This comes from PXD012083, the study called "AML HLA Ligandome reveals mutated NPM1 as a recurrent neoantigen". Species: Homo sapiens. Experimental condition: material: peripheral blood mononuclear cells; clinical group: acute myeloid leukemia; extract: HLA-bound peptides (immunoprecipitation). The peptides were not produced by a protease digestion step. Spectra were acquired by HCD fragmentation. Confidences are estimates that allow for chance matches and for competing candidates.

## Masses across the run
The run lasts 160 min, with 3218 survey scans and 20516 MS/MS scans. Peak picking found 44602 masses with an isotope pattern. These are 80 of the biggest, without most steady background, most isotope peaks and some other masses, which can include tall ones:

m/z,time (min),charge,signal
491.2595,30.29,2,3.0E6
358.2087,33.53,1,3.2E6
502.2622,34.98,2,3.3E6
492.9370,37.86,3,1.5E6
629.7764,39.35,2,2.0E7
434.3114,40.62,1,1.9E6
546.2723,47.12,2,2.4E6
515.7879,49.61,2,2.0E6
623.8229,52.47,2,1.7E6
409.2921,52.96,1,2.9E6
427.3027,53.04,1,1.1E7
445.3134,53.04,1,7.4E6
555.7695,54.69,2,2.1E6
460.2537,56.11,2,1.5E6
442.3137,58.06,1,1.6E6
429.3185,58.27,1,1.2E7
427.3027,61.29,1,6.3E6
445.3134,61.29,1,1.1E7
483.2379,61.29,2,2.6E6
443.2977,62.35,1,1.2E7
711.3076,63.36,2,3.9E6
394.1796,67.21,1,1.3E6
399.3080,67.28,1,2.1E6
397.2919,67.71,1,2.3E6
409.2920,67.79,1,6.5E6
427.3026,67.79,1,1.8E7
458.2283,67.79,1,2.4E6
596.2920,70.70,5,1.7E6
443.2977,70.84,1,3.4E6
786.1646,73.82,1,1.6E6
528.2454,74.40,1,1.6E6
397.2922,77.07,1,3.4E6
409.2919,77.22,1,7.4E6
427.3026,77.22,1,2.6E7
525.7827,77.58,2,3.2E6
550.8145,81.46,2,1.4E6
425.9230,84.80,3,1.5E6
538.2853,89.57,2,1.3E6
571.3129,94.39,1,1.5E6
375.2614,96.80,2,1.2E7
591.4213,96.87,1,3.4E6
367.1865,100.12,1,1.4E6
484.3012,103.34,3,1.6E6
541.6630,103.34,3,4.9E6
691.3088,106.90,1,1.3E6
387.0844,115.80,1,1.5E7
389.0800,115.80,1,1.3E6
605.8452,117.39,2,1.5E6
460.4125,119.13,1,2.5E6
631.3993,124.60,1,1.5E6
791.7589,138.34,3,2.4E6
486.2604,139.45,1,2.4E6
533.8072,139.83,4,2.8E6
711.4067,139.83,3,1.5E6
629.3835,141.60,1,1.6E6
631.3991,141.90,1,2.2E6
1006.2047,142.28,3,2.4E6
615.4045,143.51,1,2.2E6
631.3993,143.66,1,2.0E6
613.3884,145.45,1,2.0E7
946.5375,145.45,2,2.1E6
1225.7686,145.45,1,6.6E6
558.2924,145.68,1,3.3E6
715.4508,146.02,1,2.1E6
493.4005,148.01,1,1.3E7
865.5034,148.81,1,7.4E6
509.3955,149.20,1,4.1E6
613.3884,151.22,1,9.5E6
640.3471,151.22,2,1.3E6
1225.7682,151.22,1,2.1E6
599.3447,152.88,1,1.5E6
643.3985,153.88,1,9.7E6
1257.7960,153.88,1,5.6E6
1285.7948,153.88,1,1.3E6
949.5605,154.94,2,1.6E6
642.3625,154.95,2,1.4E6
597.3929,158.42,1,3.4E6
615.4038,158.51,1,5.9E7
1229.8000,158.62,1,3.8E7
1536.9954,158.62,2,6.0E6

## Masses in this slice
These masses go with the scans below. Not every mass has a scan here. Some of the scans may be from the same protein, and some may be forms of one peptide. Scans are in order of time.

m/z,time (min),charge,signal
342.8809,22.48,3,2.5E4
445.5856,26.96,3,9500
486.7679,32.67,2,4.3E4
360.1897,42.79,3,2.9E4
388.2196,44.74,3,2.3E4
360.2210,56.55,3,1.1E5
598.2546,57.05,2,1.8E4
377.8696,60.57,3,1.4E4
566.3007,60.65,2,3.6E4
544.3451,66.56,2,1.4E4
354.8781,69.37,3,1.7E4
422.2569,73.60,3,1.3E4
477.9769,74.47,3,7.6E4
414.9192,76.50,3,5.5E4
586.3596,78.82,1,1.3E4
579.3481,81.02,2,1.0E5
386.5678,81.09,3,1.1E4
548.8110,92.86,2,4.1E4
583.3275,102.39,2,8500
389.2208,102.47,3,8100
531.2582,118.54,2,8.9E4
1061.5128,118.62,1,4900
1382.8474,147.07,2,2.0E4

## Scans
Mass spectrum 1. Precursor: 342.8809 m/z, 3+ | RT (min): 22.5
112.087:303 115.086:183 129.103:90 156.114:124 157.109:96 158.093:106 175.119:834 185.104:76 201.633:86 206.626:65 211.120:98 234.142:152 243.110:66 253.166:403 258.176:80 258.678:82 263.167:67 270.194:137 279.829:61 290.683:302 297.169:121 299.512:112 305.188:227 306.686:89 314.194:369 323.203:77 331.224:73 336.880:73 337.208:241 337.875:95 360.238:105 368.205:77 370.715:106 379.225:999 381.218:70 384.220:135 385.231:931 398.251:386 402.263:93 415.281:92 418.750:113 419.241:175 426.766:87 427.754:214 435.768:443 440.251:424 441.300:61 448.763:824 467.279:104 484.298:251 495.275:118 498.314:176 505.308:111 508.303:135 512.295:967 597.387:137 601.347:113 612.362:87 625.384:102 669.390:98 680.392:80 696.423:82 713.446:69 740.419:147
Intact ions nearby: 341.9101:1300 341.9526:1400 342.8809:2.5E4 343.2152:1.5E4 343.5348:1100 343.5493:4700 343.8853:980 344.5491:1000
Possible peptides:
#1 IRAGNLARR [99%]
Identified fragments: 112.09 = imm R-NH3, 157.11 = y1-H2O, 158.09 = y1-NH3, 175.12 = y1, 201.63 = y3++, 243.11 = internal-AGN, 253.17 = b2-NH3, 258.18 = y4++, 270.19 = b2, 305.19 = y8+++, 306.69 = y5-NH3++, 314.19 = y2-NH3, 331.22 = y2, 336.88 = p-H2O+++, 337.21 = p-NH3+++, 370.72 = y7-NH3++, 379.23 = y7++, 381.22 = b4-NH3, 385.23 = y3-NH3, 398.25 = b4, 402.26 = y3, 426.77 = b8++, 448.76 = y8-NH3++, 484.30 = a5, 495.28 = b5-NH3, 498.31 = y4-NH3, 512.30 = b5, 597.39 = a6, 612.36 = y5-NH3, 625.38 = b6, 669.39 = y6-NH3, 696.42 = b7, 740.42 = y7-NH3

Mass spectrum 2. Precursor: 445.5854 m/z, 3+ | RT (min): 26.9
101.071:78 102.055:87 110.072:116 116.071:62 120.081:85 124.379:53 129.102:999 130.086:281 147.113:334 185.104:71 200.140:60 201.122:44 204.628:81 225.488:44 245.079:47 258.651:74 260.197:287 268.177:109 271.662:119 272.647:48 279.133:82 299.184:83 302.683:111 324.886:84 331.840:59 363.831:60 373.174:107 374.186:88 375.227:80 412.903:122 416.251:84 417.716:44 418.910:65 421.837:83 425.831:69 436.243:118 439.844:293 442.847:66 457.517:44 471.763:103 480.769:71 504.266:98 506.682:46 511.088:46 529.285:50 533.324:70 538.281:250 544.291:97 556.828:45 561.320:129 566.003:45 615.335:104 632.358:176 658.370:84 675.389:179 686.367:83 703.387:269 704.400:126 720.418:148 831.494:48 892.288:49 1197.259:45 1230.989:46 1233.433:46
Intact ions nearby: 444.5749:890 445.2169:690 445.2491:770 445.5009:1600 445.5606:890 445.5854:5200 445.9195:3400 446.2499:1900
Possible peptides:
#1 KRFEAAKEDLK [99%]
Identified fragments: 102.06 = imm E, 120.08 = imm F, 129.10 = y1-H2O, 130.09 = y1-NH3, 147.11 = y1, 260.20 = y2, 268.18 = b2-NH3, 272.65 = b4-NH3++, 373.17 = internal-KED, 375.23 = y3, 416.25 = b7++, 471.76 = b8-H2O++, 480.77 = b8++, 504.27 = y4, 529.29 = b9-H2O++, 533.32 = a4, 538.28 = b9++, 544.29 = b4-NH3, 561.32 = b4, 615.34 = b5-NH3, 632.36 = b5, 686.37 = b6-NH3, 703.39 = b6, 831.49 = b7

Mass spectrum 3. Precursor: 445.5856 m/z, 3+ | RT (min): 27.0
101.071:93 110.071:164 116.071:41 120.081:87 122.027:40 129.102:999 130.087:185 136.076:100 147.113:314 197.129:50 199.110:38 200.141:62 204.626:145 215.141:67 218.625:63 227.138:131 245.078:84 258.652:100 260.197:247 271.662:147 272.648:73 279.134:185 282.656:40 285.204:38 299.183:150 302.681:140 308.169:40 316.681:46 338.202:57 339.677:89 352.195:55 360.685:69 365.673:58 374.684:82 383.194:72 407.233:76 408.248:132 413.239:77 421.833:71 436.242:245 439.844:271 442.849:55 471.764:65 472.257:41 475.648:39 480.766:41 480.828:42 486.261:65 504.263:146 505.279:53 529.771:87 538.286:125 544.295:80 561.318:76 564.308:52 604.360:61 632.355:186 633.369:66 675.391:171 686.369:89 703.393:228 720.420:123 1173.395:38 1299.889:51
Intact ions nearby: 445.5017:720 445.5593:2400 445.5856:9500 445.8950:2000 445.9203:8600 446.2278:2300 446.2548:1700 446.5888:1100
The same precursor as scan 2 and at about the same time. Recurring here: scan 2's b4, b5, b6, b8++, b9++, y1, y2 and y4.
Possible peptides:
#1 KRFEAAKEDLK [99%]
Identified fragments: 120.08 = imm F, 129.10 = y1-H2O, 130.09 = y1-NH3, 147.11 = y1, 260.20 = y2, 272.65 = b4-NH3++, 285.20 = b2, 308.17 = b5-NH3++, 316.68 = b5++, 352.20 = b6++, 471.76 = b8-H2O++, 472.26 = b8-NH3++, 480.77 = b8++, 486.26 = y4-H2O, 504.26 = y4, 529.77 = b9-NH3++, 538.29 = b9++, 544.30 = b4-NH3, 561.32 = b4, 604.36 = a5, 632.36 = b5, 686.37 = b6-NH3, 703.39 = b6

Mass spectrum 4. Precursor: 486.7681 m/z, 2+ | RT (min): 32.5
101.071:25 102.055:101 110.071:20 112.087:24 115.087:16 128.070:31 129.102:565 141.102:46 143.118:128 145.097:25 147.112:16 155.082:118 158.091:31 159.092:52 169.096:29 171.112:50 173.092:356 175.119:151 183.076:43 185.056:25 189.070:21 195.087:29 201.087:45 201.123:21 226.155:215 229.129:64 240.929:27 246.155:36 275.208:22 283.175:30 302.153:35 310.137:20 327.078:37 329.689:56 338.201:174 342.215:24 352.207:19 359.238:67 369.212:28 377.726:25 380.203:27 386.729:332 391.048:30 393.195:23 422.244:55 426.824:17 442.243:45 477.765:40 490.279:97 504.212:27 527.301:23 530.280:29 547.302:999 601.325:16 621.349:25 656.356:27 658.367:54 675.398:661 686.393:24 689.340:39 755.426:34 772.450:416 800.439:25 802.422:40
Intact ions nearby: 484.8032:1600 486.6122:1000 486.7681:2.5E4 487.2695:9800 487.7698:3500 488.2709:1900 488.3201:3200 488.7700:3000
Possible peptides:
#1 EAPKGMLAR [99%]
Identified fragments: 102.06 = a1, 112.09 = imm R-NH3, 141.10 = internal-AP-CO, 158.09 = y1-NH3, 169.10 = internal-AP, 173.09 = a2, 175.12 = y1, 183.08 = b2-H2O, 189.07 = internal-GM, 201.09 = b2, 226.16 = internal-PK, 229.13 = y2-NH3, 246.16 = y2, 283.18 = internal-PKG, 302.15 = internal-GML, 329.69 = y6-NH3++, 338.20 = y6++, 342.22 = y3-NH3, 359.24 = y3, 386.73 = y7++, 422.24 = y8++, 477.77 = p-H2O++, 490.28 = y4, 527.30 = internal-PKGML, 530.28 = y5-NH3, 547.30 = y5, 658.37 = y6-NH3, 675.40 = y6, 755.43 = y7-NH3, 772.45 = y7

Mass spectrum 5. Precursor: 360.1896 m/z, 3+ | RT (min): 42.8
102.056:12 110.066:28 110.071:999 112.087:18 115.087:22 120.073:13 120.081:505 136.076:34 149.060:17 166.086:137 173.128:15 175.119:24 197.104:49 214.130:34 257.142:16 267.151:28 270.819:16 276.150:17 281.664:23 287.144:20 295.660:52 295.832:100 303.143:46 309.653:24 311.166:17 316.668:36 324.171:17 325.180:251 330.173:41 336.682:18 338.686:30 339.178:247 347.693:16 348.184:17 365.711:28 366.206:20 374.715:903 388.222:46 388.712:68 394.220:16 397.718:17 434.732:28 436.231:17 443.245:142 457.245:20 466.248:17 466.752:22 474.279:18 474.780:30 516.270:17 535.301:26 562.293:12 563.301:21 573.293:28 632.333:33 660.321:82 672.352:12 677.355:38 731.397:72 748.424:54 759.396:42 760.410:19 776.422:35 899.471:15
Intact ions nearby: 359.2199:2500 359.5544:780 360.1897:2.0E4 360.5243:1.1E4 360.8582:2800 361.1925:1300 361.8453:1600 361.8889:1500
Possible peptides:
#1 GRYRGSVHF [99%]
Identified fragments: 110.07 = imm H, 112.09 = imm R-NH3, 120.08 = imm F, 136.08 = imm Y, 166.09 = y1, 197.10 = b2-NH3, 214.13 = b2, 267.15 = b4++, 287.14 = b5-NH3++, 295.66 = b5++, 303.14 = y2, 330.17 = b6-H2O++, 339.18 = b6++, 388.71 = b7++, 457.25 = b8++, 516.27 = b4-NH3, 573.29 = b5-NH3, 660.32 = b6-NH3, 677.36 = b6, 748.42 = a7, 759.40 = b7-NH3, 776.42 = b7

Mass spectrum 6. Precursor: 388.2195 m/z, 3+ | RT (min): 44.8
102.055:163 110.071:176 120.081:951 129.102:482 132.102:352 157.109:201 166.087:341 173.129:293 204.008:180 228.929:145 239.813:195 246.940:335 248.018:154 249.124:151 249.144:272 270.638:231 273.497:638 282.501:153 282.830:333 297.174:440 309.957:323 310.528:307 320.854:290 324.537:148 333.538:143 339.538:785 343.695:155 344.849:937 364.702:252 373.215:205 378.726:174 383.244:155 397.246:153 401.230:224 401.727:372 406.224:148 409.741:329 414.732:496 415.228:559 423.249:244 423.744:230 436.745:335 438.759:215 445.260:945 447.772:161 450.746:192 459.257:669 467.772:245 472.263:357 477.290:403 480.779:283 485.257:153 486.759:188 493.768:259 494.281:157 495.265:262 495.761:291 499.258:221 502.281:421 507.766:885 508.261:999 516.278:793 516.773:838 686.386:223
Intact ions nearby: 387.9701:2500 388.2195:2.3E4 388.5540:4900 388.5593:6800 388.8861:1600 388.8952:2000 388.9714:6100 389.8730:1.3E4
Possible peptides:
#1 RRRFETANL [80%]
Identified fragments: 102.06 = imm E, 120.08 = imm F, 132.10 = y1, 157.11 = b2++, 364.70 = b5-NH3++, 373.22 = b5++, 414.73 = b6-H2O++, 415.23 = b6-NH3++, 423.74 = b6++, 450.75 = b7-NH3++, 459.26 = b7++, 495.27 = y8-NH3++, 507.77 = b8-NH3++, 516.28 = b8++

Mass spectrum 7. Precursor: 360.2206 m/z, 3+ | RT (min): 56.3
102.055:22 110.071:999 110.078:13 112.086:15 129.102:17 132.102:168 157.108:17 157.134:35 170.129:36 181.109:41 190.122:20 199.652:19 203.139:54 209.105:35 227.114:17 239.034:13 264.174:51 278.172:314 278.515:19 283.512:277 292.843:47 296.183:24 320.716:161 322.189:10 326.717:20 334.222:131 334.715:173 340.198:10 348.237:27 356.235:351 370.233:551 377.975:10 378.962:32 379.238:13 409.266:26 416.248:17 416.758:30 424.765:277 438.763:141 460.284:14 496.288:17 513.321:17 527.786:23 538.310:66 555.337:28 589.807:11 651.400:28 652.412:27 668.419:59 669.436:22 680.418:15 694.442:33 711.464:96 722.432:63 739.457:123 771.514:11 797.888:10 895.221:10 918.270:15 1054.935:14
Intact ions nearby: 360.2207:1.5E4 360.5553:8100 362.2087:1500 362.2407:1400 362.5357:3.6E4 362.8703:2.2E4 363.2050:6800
Possible peptides:
#1 RRIEIAHAL [99%]
Identified fragments: 102.06 = imm E, 110.07 = imm H, 112.09 = imm R-NH3, 132.10 = y1, 157.11 = b2++, 181.11 = internal-AH-CO, 203.14 = y2, 209.11 = internal-AH, 278.17 = b4++, 296.18 = b2-NH3, 322.19 = y3-H2O, 334.72 = b5++, 340.20 = y3, 370.23 = b6++, 409.27 = b3-NH3, 438.76 = b7++, 538.31 = b4-NH3, 555.34 = b4, 651.40 = b5-NH3, 668.42 = b5, 711.46 = a6, 722.43 = b6-NH3, 739.46 = b6

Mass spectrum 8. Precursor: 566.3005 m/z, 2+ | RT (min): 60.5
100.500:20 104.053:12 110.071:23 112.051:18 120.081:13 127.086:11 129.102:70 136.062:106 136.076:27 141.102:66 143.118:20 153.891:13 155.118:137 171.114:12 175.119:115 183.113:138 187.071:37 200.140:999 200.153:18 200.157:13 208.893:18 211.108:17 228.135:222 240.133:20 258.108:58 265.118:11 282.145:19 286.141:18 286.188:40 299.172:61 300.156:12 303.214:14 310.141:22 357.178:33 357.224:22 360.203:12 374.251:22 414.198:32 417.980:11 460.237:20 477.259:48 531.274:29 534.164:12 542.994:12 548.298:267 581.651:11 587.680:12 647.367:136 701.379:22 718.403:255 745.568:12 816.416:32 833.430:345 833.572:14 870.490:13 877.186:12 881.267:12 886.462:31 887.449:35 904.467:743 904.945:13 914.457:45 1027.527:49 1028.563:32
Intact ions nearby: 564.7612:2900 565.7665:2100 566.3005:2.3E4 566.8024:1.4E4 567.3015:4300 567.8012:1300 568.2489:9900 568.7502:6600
Possible peptides:
#1 NIADAVACAKR [99%]
Identified fragments: 143.12 = internal-AV-CO, 171.11 = internal-AV, 175.12 = y1, 187.07 = internal-AD, 200.14 = a2, 211.11 = b2-NH3, 228.14 = b2, 258.11 = internal-ADA, 282.15 = b3-NH3, 286.14 = internal-DAV, 286.19 = y2-NH3, 299.17 = b3, 300.16 = internal-IAD, 303.21 = y2, 357.18 = internal-ADAV, 357.22 = y3-NH3, 374.25 = y3, 414.20 = b4, 460.24 = y4-NH3, 477.26 = y4, 531.27 = y5-NH3, 548.30 = y5, 647.37 = y6, 701.38 = y7-NH3, 718.40 = y7, 833.43 = y8, 886.46 = y9-H2O, 887.45 = y9-NH3, 904.47 = y9

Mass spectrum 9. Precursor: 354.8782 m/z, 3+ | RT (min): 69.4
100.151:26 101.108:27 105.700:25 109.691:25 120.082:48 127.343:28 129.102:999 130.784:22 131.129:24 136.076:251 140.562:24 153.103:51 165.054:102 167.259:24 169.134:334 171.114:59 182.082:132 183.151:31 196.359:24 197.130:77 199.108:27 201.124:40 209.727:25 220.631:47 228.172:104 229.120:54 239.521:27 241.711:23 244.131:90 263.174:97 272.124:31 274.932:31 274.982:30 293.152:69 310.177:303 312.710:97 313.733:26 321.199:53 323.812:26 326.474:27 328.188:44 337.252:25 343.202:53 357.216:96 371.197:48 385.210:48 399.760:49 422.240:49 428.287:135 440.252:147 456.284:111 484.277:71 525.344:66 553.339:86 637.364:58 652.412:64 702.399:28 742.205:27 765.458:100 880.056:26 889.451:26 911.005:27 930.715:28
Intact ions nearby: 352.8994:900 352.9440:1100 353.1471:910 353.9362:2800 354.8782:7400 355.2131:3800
Possible peptides:
#1 KVLDIPSKY [95%]
Identified fragments: 101.11 = a1, 136.08 = imm Y, 182.08 = y1, 199.11 = y3++, 228.17 = b2, 293.15 = y2-NH3, 310.18 = y2, 328.19 = internal-VLD, 428.29 = a4, 456.28 = b4

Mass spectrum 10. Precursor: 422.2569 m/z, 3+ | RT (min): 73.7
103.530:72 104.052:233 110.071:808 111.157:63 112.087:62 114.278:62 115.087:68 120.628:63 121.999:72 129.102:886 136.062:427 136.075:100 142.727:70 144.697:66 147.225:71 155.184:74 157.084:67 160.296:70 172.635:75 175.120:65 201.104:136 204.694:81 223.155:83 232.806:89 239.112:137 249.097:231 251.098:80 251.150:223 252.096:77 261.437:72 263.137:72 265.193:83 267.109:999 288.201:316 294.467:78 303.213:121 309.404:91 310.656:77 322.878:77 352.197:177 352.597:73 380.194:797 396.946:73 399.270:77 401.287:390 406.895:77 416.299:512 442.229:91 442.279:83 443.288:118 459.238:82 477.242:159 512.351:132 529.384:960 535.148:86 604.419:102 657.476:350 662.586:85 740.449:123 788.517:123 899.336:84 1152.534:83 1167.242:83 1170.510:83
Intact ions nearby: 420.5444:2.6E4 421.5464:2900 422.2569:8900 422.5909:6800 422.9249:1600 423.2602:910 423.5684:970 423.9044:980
Possible peptides:
#1 (+42.01)-SHLPMKLLRK [99%]
Identified fragments: 104.05 = imm M, 110.07 = imm H, 112.09 = imm R-NH3, 129.10 = y1-H2O, 223.16 = internal-HL-CO, 239.11 = a2, 249.10 = b2-H2O, 251.15 = internal-HL, 265.19 = y4++, 267.11 = b2, 303.21 = y2, 352.20 = a3, 380.19 = b3, 399.27 = y3-NH3, 416.30 = y3, 443.29 = y7++, 459.24 = b4-H2O, 477.24 = b4, 512.35 = y4-NH3, 529.38 = y4, 657.48 = y5, 788.52 = y6

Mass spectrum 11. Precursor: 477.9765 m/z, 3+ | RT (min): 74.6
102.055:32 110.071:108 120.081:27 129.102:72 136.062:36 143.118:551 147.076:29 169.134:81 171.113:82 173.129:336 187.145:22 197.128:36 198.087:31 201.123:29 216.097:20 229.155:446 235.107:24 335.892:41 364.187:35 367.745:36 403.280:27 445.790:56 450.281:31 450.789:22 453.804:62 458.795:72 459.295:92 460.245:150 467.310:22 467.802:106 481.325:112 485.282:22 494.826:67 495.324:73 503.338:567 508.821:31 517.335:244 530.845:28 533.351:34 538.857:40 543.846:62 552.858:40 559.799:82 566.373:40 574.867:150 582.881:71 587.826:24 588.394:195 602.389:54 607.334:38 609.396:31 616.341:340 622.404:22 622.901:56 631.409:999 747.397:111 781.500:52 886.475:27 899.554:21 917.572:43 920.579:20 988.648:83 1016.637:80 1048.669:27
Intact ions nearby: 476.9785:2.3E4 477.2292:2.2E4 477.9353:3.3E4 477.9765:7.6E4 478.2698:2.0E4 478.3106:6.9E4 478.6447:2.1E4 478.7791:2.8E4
Possible peptides:
#1 AVPVKRPRVTVPL [99%]
Identified fragments: 143.12 = a2, 171.11 = b2, 229.16 = y2, 481.33 = internal-PVKR, 495.32 = b5, 533.35 = y9++, 543.85 = b10-H2O++, 552.86 = b10++, 582.88 = y10++, 602.39 = b11++, 622.40 = y11-H2O++, 622.90 = y11-NH3++, 631.41 = y11++, 781.50 = y7, 920.58 = y8-NH3, 1048.67 = y9-NH3

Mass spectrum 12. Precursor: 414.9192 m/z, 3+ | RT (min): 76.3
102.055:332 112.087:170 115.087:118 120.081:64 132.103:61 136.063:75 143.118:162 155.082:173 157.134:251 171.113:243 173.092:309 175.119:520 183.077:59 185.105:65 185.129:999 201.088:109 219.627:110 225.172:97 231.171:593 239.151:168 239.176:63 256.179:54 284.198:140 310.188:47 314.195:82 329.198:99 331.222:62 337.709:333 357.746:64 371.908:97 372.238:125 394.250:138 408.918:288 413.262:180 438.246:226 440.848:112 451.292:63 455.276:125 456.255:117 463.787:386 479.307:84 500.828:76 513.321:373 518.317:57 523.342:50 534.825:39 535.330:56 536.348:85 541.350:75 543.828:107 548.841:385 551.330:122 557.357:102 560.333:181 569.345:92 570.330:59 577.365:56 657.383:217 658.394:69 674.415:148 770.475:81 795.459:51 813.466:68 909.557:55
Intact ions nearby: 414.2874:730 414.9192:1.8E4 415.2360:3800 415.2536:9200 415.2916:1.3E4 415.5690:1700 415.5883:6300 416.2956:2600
Possible peptides:
#1 EAVRLPFVRR [99%]
Identified fragments: 102.06 = a1, 112.09 = imm R-NH3, 120.08 = imm F, 143.12 = internal-AV-CO, 171.11 = internal-AV, 173.09 = a2, 175.12 = y1, 183.08 = b2-H2O, 201.09 = b2, 219.63 = b4-H2O++, 256.18 = internal-VR, 314.20 = y2-NH3, 329.20 = y5-NH3++, 331.22 = y2, 337.71 = y5++, 371.91 = y9+++, 394.25 = y6++, 408.92 = p-H2O+++, 413.26 = y3-NH3, 438.25 = b4-H2O, 456.26 = b4, 463.79 = y7-NH3++, 513.32 = y8-NH3++, 534.83 = b9++, 541.35 = a5, 548.84 = y9-NH3++, 551.33 = b5-H2O, 557.36 = y9++, 560.33 = y4-NH3, 569.35 = b5, 577.37 = y4, 657.38 = y5-NH3, 674.42 = y5, 770.48 = y6-NH3, 795.46 = b7-H2O, 813.47 = b7

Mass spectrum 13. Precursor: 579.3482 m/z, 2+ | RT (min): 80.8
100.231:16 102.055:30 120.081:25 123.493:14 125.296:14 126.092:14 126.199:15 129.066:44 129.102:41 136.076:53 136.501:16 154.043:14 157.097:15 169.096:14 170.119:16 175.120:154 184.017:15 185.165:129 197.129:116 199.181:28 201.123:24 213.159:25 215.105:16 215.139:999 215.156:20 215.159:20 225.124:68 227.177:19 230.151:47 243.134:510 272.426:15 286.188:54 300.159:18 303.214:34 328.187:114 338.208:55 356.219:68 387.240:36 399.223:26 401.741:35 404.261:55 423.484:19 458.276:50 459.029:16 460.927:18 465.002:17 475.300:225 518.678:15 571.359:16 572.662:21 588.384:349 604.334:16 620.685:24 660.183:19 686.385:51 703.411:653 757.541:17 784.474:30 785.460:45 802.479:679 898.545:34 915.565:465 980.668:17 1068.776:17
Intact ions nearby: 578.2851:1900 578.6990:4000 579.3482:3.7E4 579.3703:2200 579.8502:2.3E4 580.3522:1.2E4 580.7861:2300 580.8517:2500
Possible peptides:
#1 EIIVDIATKR [99%]
Identified fragments: 102.06 = a1, 175.12 = y1, 185.17 = internal-IV-CO, 199.18 = internal-II-CO, 213.16 = internal-IV, 215.11 = internal-VD, 215.14 = a2, 225.12 = b2-H2O, 227.18 = internal-II, 230.15 = internal-TK, 243.13 = b2, 286.19 = y2-NH3, 303.21 = y2, 328.19 = internal-IVD, 338.21 = b3-H2O, 356.22 = b3, 387.24 = y3-NH3, 399.22 = internal-VDIA, 401.74 = y7++, 404.26 = y3, 475.30 = y4, 571.36 = y5-NH3, 588.38 = y5, 686.39 = y6-NH3, 703.41 = y6, 784.47 = y7-H2O, 785.46 = y7-NH3, 802.48 = y7, 898.55 = y8-NH3, 915.57 = y8

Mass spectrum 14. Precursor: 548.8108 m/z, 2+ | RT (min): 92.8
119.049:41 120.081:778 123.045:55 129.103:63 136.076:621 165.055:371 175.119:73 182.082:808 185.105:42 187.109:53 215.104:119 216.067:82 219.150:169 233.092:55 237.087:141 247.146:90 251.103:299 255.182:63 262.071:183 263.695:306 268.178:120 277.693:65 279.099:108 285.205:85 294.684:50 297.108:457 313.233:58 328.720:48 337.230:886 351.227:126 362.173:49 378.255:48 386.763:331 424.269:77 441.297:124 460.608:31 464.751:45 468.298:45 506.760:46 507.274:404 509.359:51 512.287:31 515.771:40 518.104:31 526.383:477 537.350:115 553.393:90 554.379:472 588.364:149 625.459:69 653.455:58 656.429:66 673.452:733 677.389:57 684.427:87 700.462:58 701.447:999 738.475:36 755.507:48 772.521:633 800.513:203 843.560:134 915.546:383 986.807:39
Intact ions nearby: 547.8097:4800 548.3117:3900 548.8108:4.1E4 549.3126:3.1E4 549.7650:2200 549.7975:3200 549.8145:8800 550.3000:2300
Possible peptides:
#1 KRVGIFVDY [99%]
Identified fragments: 120.08 = imm F, 136.08 = imm Y, 182.08 = y1, 187.11 = internal-VD-CO, 215.10 = internal-VD, 219.15 = internal-FV-CO, 247.15 = internal-FV, 268.18 = b2-NH3, 277.69 = b5++, 279.10 = y2-H2O, 285.21 = b2, 297.11 = y2, 351.23 = b6++, 362.17 = internal-FVD, 424.27 = b4-NH3, 441.30 = b4, 526.38 = a5, 537.35 = b5-NH3, 554.38 = b5, 673.45 = a6, 684.43 = b6-NH3, 701.45 = b6, 772.52 = a7, 800.51 = b7, 915.55 = b8

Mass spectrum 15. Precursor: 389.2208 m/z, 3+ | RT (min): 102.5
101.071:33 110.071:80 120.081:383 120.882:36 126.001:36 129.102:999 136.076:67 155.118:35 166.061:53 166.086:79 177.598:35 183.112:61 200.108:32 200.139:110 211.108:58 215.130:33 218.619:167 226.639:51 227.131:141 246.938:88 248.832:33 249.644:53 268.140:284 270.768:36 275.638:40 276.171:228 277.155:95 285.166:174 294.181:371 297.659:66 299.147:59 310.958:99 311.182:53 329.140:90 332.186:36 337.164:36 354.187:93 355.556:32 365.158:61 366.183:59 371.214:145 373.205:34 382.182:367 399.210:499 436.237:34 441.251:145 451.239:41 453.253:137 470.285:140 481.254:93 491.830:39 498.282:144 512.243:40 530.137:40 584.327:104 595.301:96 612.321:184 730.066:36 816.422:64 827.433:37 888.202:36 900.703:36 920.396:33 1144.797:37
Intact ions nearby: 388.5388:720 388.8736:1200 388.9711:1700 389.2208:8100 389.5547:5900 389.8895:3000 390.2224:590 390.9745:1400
Possible peptides:
#1 QRNVNIFKF [98%]
Identified fragments: 101.07 = a1, 120.08 = imm F, 166.09 = y1, 200.11 = b3++, 249.64 = b4++, 268.14 = b2-NH3, 276.17 = y2-H2O, 277.16 = y2-NH3, 285.17 = b2, 294.18 = y2, 297.66 = b5-H2O++, 371.21 = a3, 382.18 = b3-NH3, 399.21 = b3, 441.25 = y3, 470.29 = a4, 481.25 = b4-NH3, 498.28 = b4, 584.33 = a5, 595.30 = b5-NH3, 612.32 = b5

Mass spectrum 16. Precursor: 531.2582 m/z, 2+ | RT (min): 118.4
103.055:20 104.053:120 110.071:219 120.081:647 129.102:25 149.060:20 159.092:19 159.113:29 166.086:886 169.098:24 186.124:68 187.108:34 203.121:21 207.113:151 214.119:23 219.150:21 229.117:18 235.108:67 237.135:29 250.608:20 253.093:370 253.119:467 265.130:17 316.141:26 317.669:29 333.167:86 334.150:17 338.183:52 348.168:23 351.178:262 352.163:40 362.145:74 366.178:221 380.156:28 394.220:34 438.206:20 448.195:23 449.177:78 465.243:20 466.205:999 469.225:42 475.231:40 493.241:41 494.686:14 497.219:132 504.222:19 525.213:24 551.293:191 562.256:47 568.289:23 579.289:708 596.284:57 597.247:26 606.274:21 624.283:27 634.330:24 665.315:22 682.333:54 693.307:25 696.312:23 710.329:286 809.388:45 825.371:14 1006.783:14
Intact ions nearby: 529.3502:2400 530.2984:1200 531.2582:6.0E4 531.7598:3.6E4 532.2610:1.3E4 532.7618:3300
Possible peptides:
#1 NVHDIMVSF [99%]
Identified fragments: 104.05 = imm M, 110.07 = imm H, 120.08 = imm F, 159.11 = internal-VS-CO, 166.09 = y1, 169.10 = internal-VS-H2O, 186.12 = a2, 187.11 = internal-VS, 214.12 = b2, 229.12 = internal-DI, 235.11 = y2-H2O, 237.14 = internal-VH, 253.09 = internal-HD, 253.12 = y2, 333.17 = b3-H2O, 334.15 = b3-NH3, 351.18 = b3, 352.16 = internal-VHD, 366.18 = internal-HDI, 438.21 = a4, 448.20 = b4-H2O, 449.18 = b4-NH3, 465.24 = internal-VHDI, 466.21 = b4, 497.22 = internal-HDIM, 551.29 = a5, 579.29 = b5, 682.33 = a6, 693.31 = b6-NH3, 710.33 = b6

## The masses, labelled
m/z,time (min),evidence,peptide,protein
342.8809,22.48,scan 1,IRAGNLARR,SND1
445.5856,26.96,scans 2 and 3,KRFEAAKEDLK,ATF7IP
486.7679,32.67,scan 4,EAPKGMLAR,ARHGDIB (or a close relative)
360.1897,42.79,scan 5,GRYRGSVHF,UBE2O
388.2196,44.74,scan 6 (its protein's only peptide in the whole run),RRRFETANL (uncertain),"RBM12, if the peptide is right (rests on one peptide)"
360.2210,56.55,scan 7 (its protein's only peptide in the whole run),RRIEIAHAL,HOXB5 (or a close relative) (rests on one peptide)
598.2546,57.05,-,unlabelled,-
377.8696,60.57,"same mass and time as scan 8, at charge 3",NIADAVACAKR,LYZ
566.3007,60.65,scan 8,NIADAVACAKR,LYZ
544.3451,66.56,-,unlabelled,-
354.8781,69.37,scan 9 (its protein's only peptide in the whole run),KVLDIPSKY,KDM5A (rests on one peptide)
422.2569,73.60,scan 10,(+42.01)-SHLPMKLLRK,DDX18
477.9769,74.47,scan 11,AVPVKRPRVTVPL,RALY
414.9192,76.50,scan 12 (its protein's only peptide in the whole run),EAVRLPFVRR,KLHL21 (rests on one peptide)
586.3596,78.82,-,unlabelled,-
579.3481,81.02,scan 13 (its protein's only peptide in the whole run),EIIVDIATKR,NSL1 (rests on one peptide)
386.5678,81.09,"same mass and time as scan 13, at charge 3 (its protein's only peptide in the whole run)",EIIVDIATKR,NSL1 (rests on one peptide)
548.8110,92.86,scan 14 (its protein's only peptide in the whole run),KRVGIFVDY,MEFV (rests on one peptide)
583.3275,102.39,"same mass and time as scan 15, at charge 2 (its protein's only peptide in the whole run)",QRNVNIFKF,LDHA (rests on one peptide)
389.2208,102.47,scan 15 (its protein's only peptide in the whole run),QRNVNIFKF,LDHA (rests on one peptide)
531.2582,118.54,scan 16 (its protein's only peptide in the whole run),NVHDIMVSF,SHQ1 (rests on one peptide)
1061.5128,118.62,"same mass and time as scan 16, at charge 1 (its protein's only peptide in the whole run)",NVHDIMVSF,SHQ1 (rests on one peptide)
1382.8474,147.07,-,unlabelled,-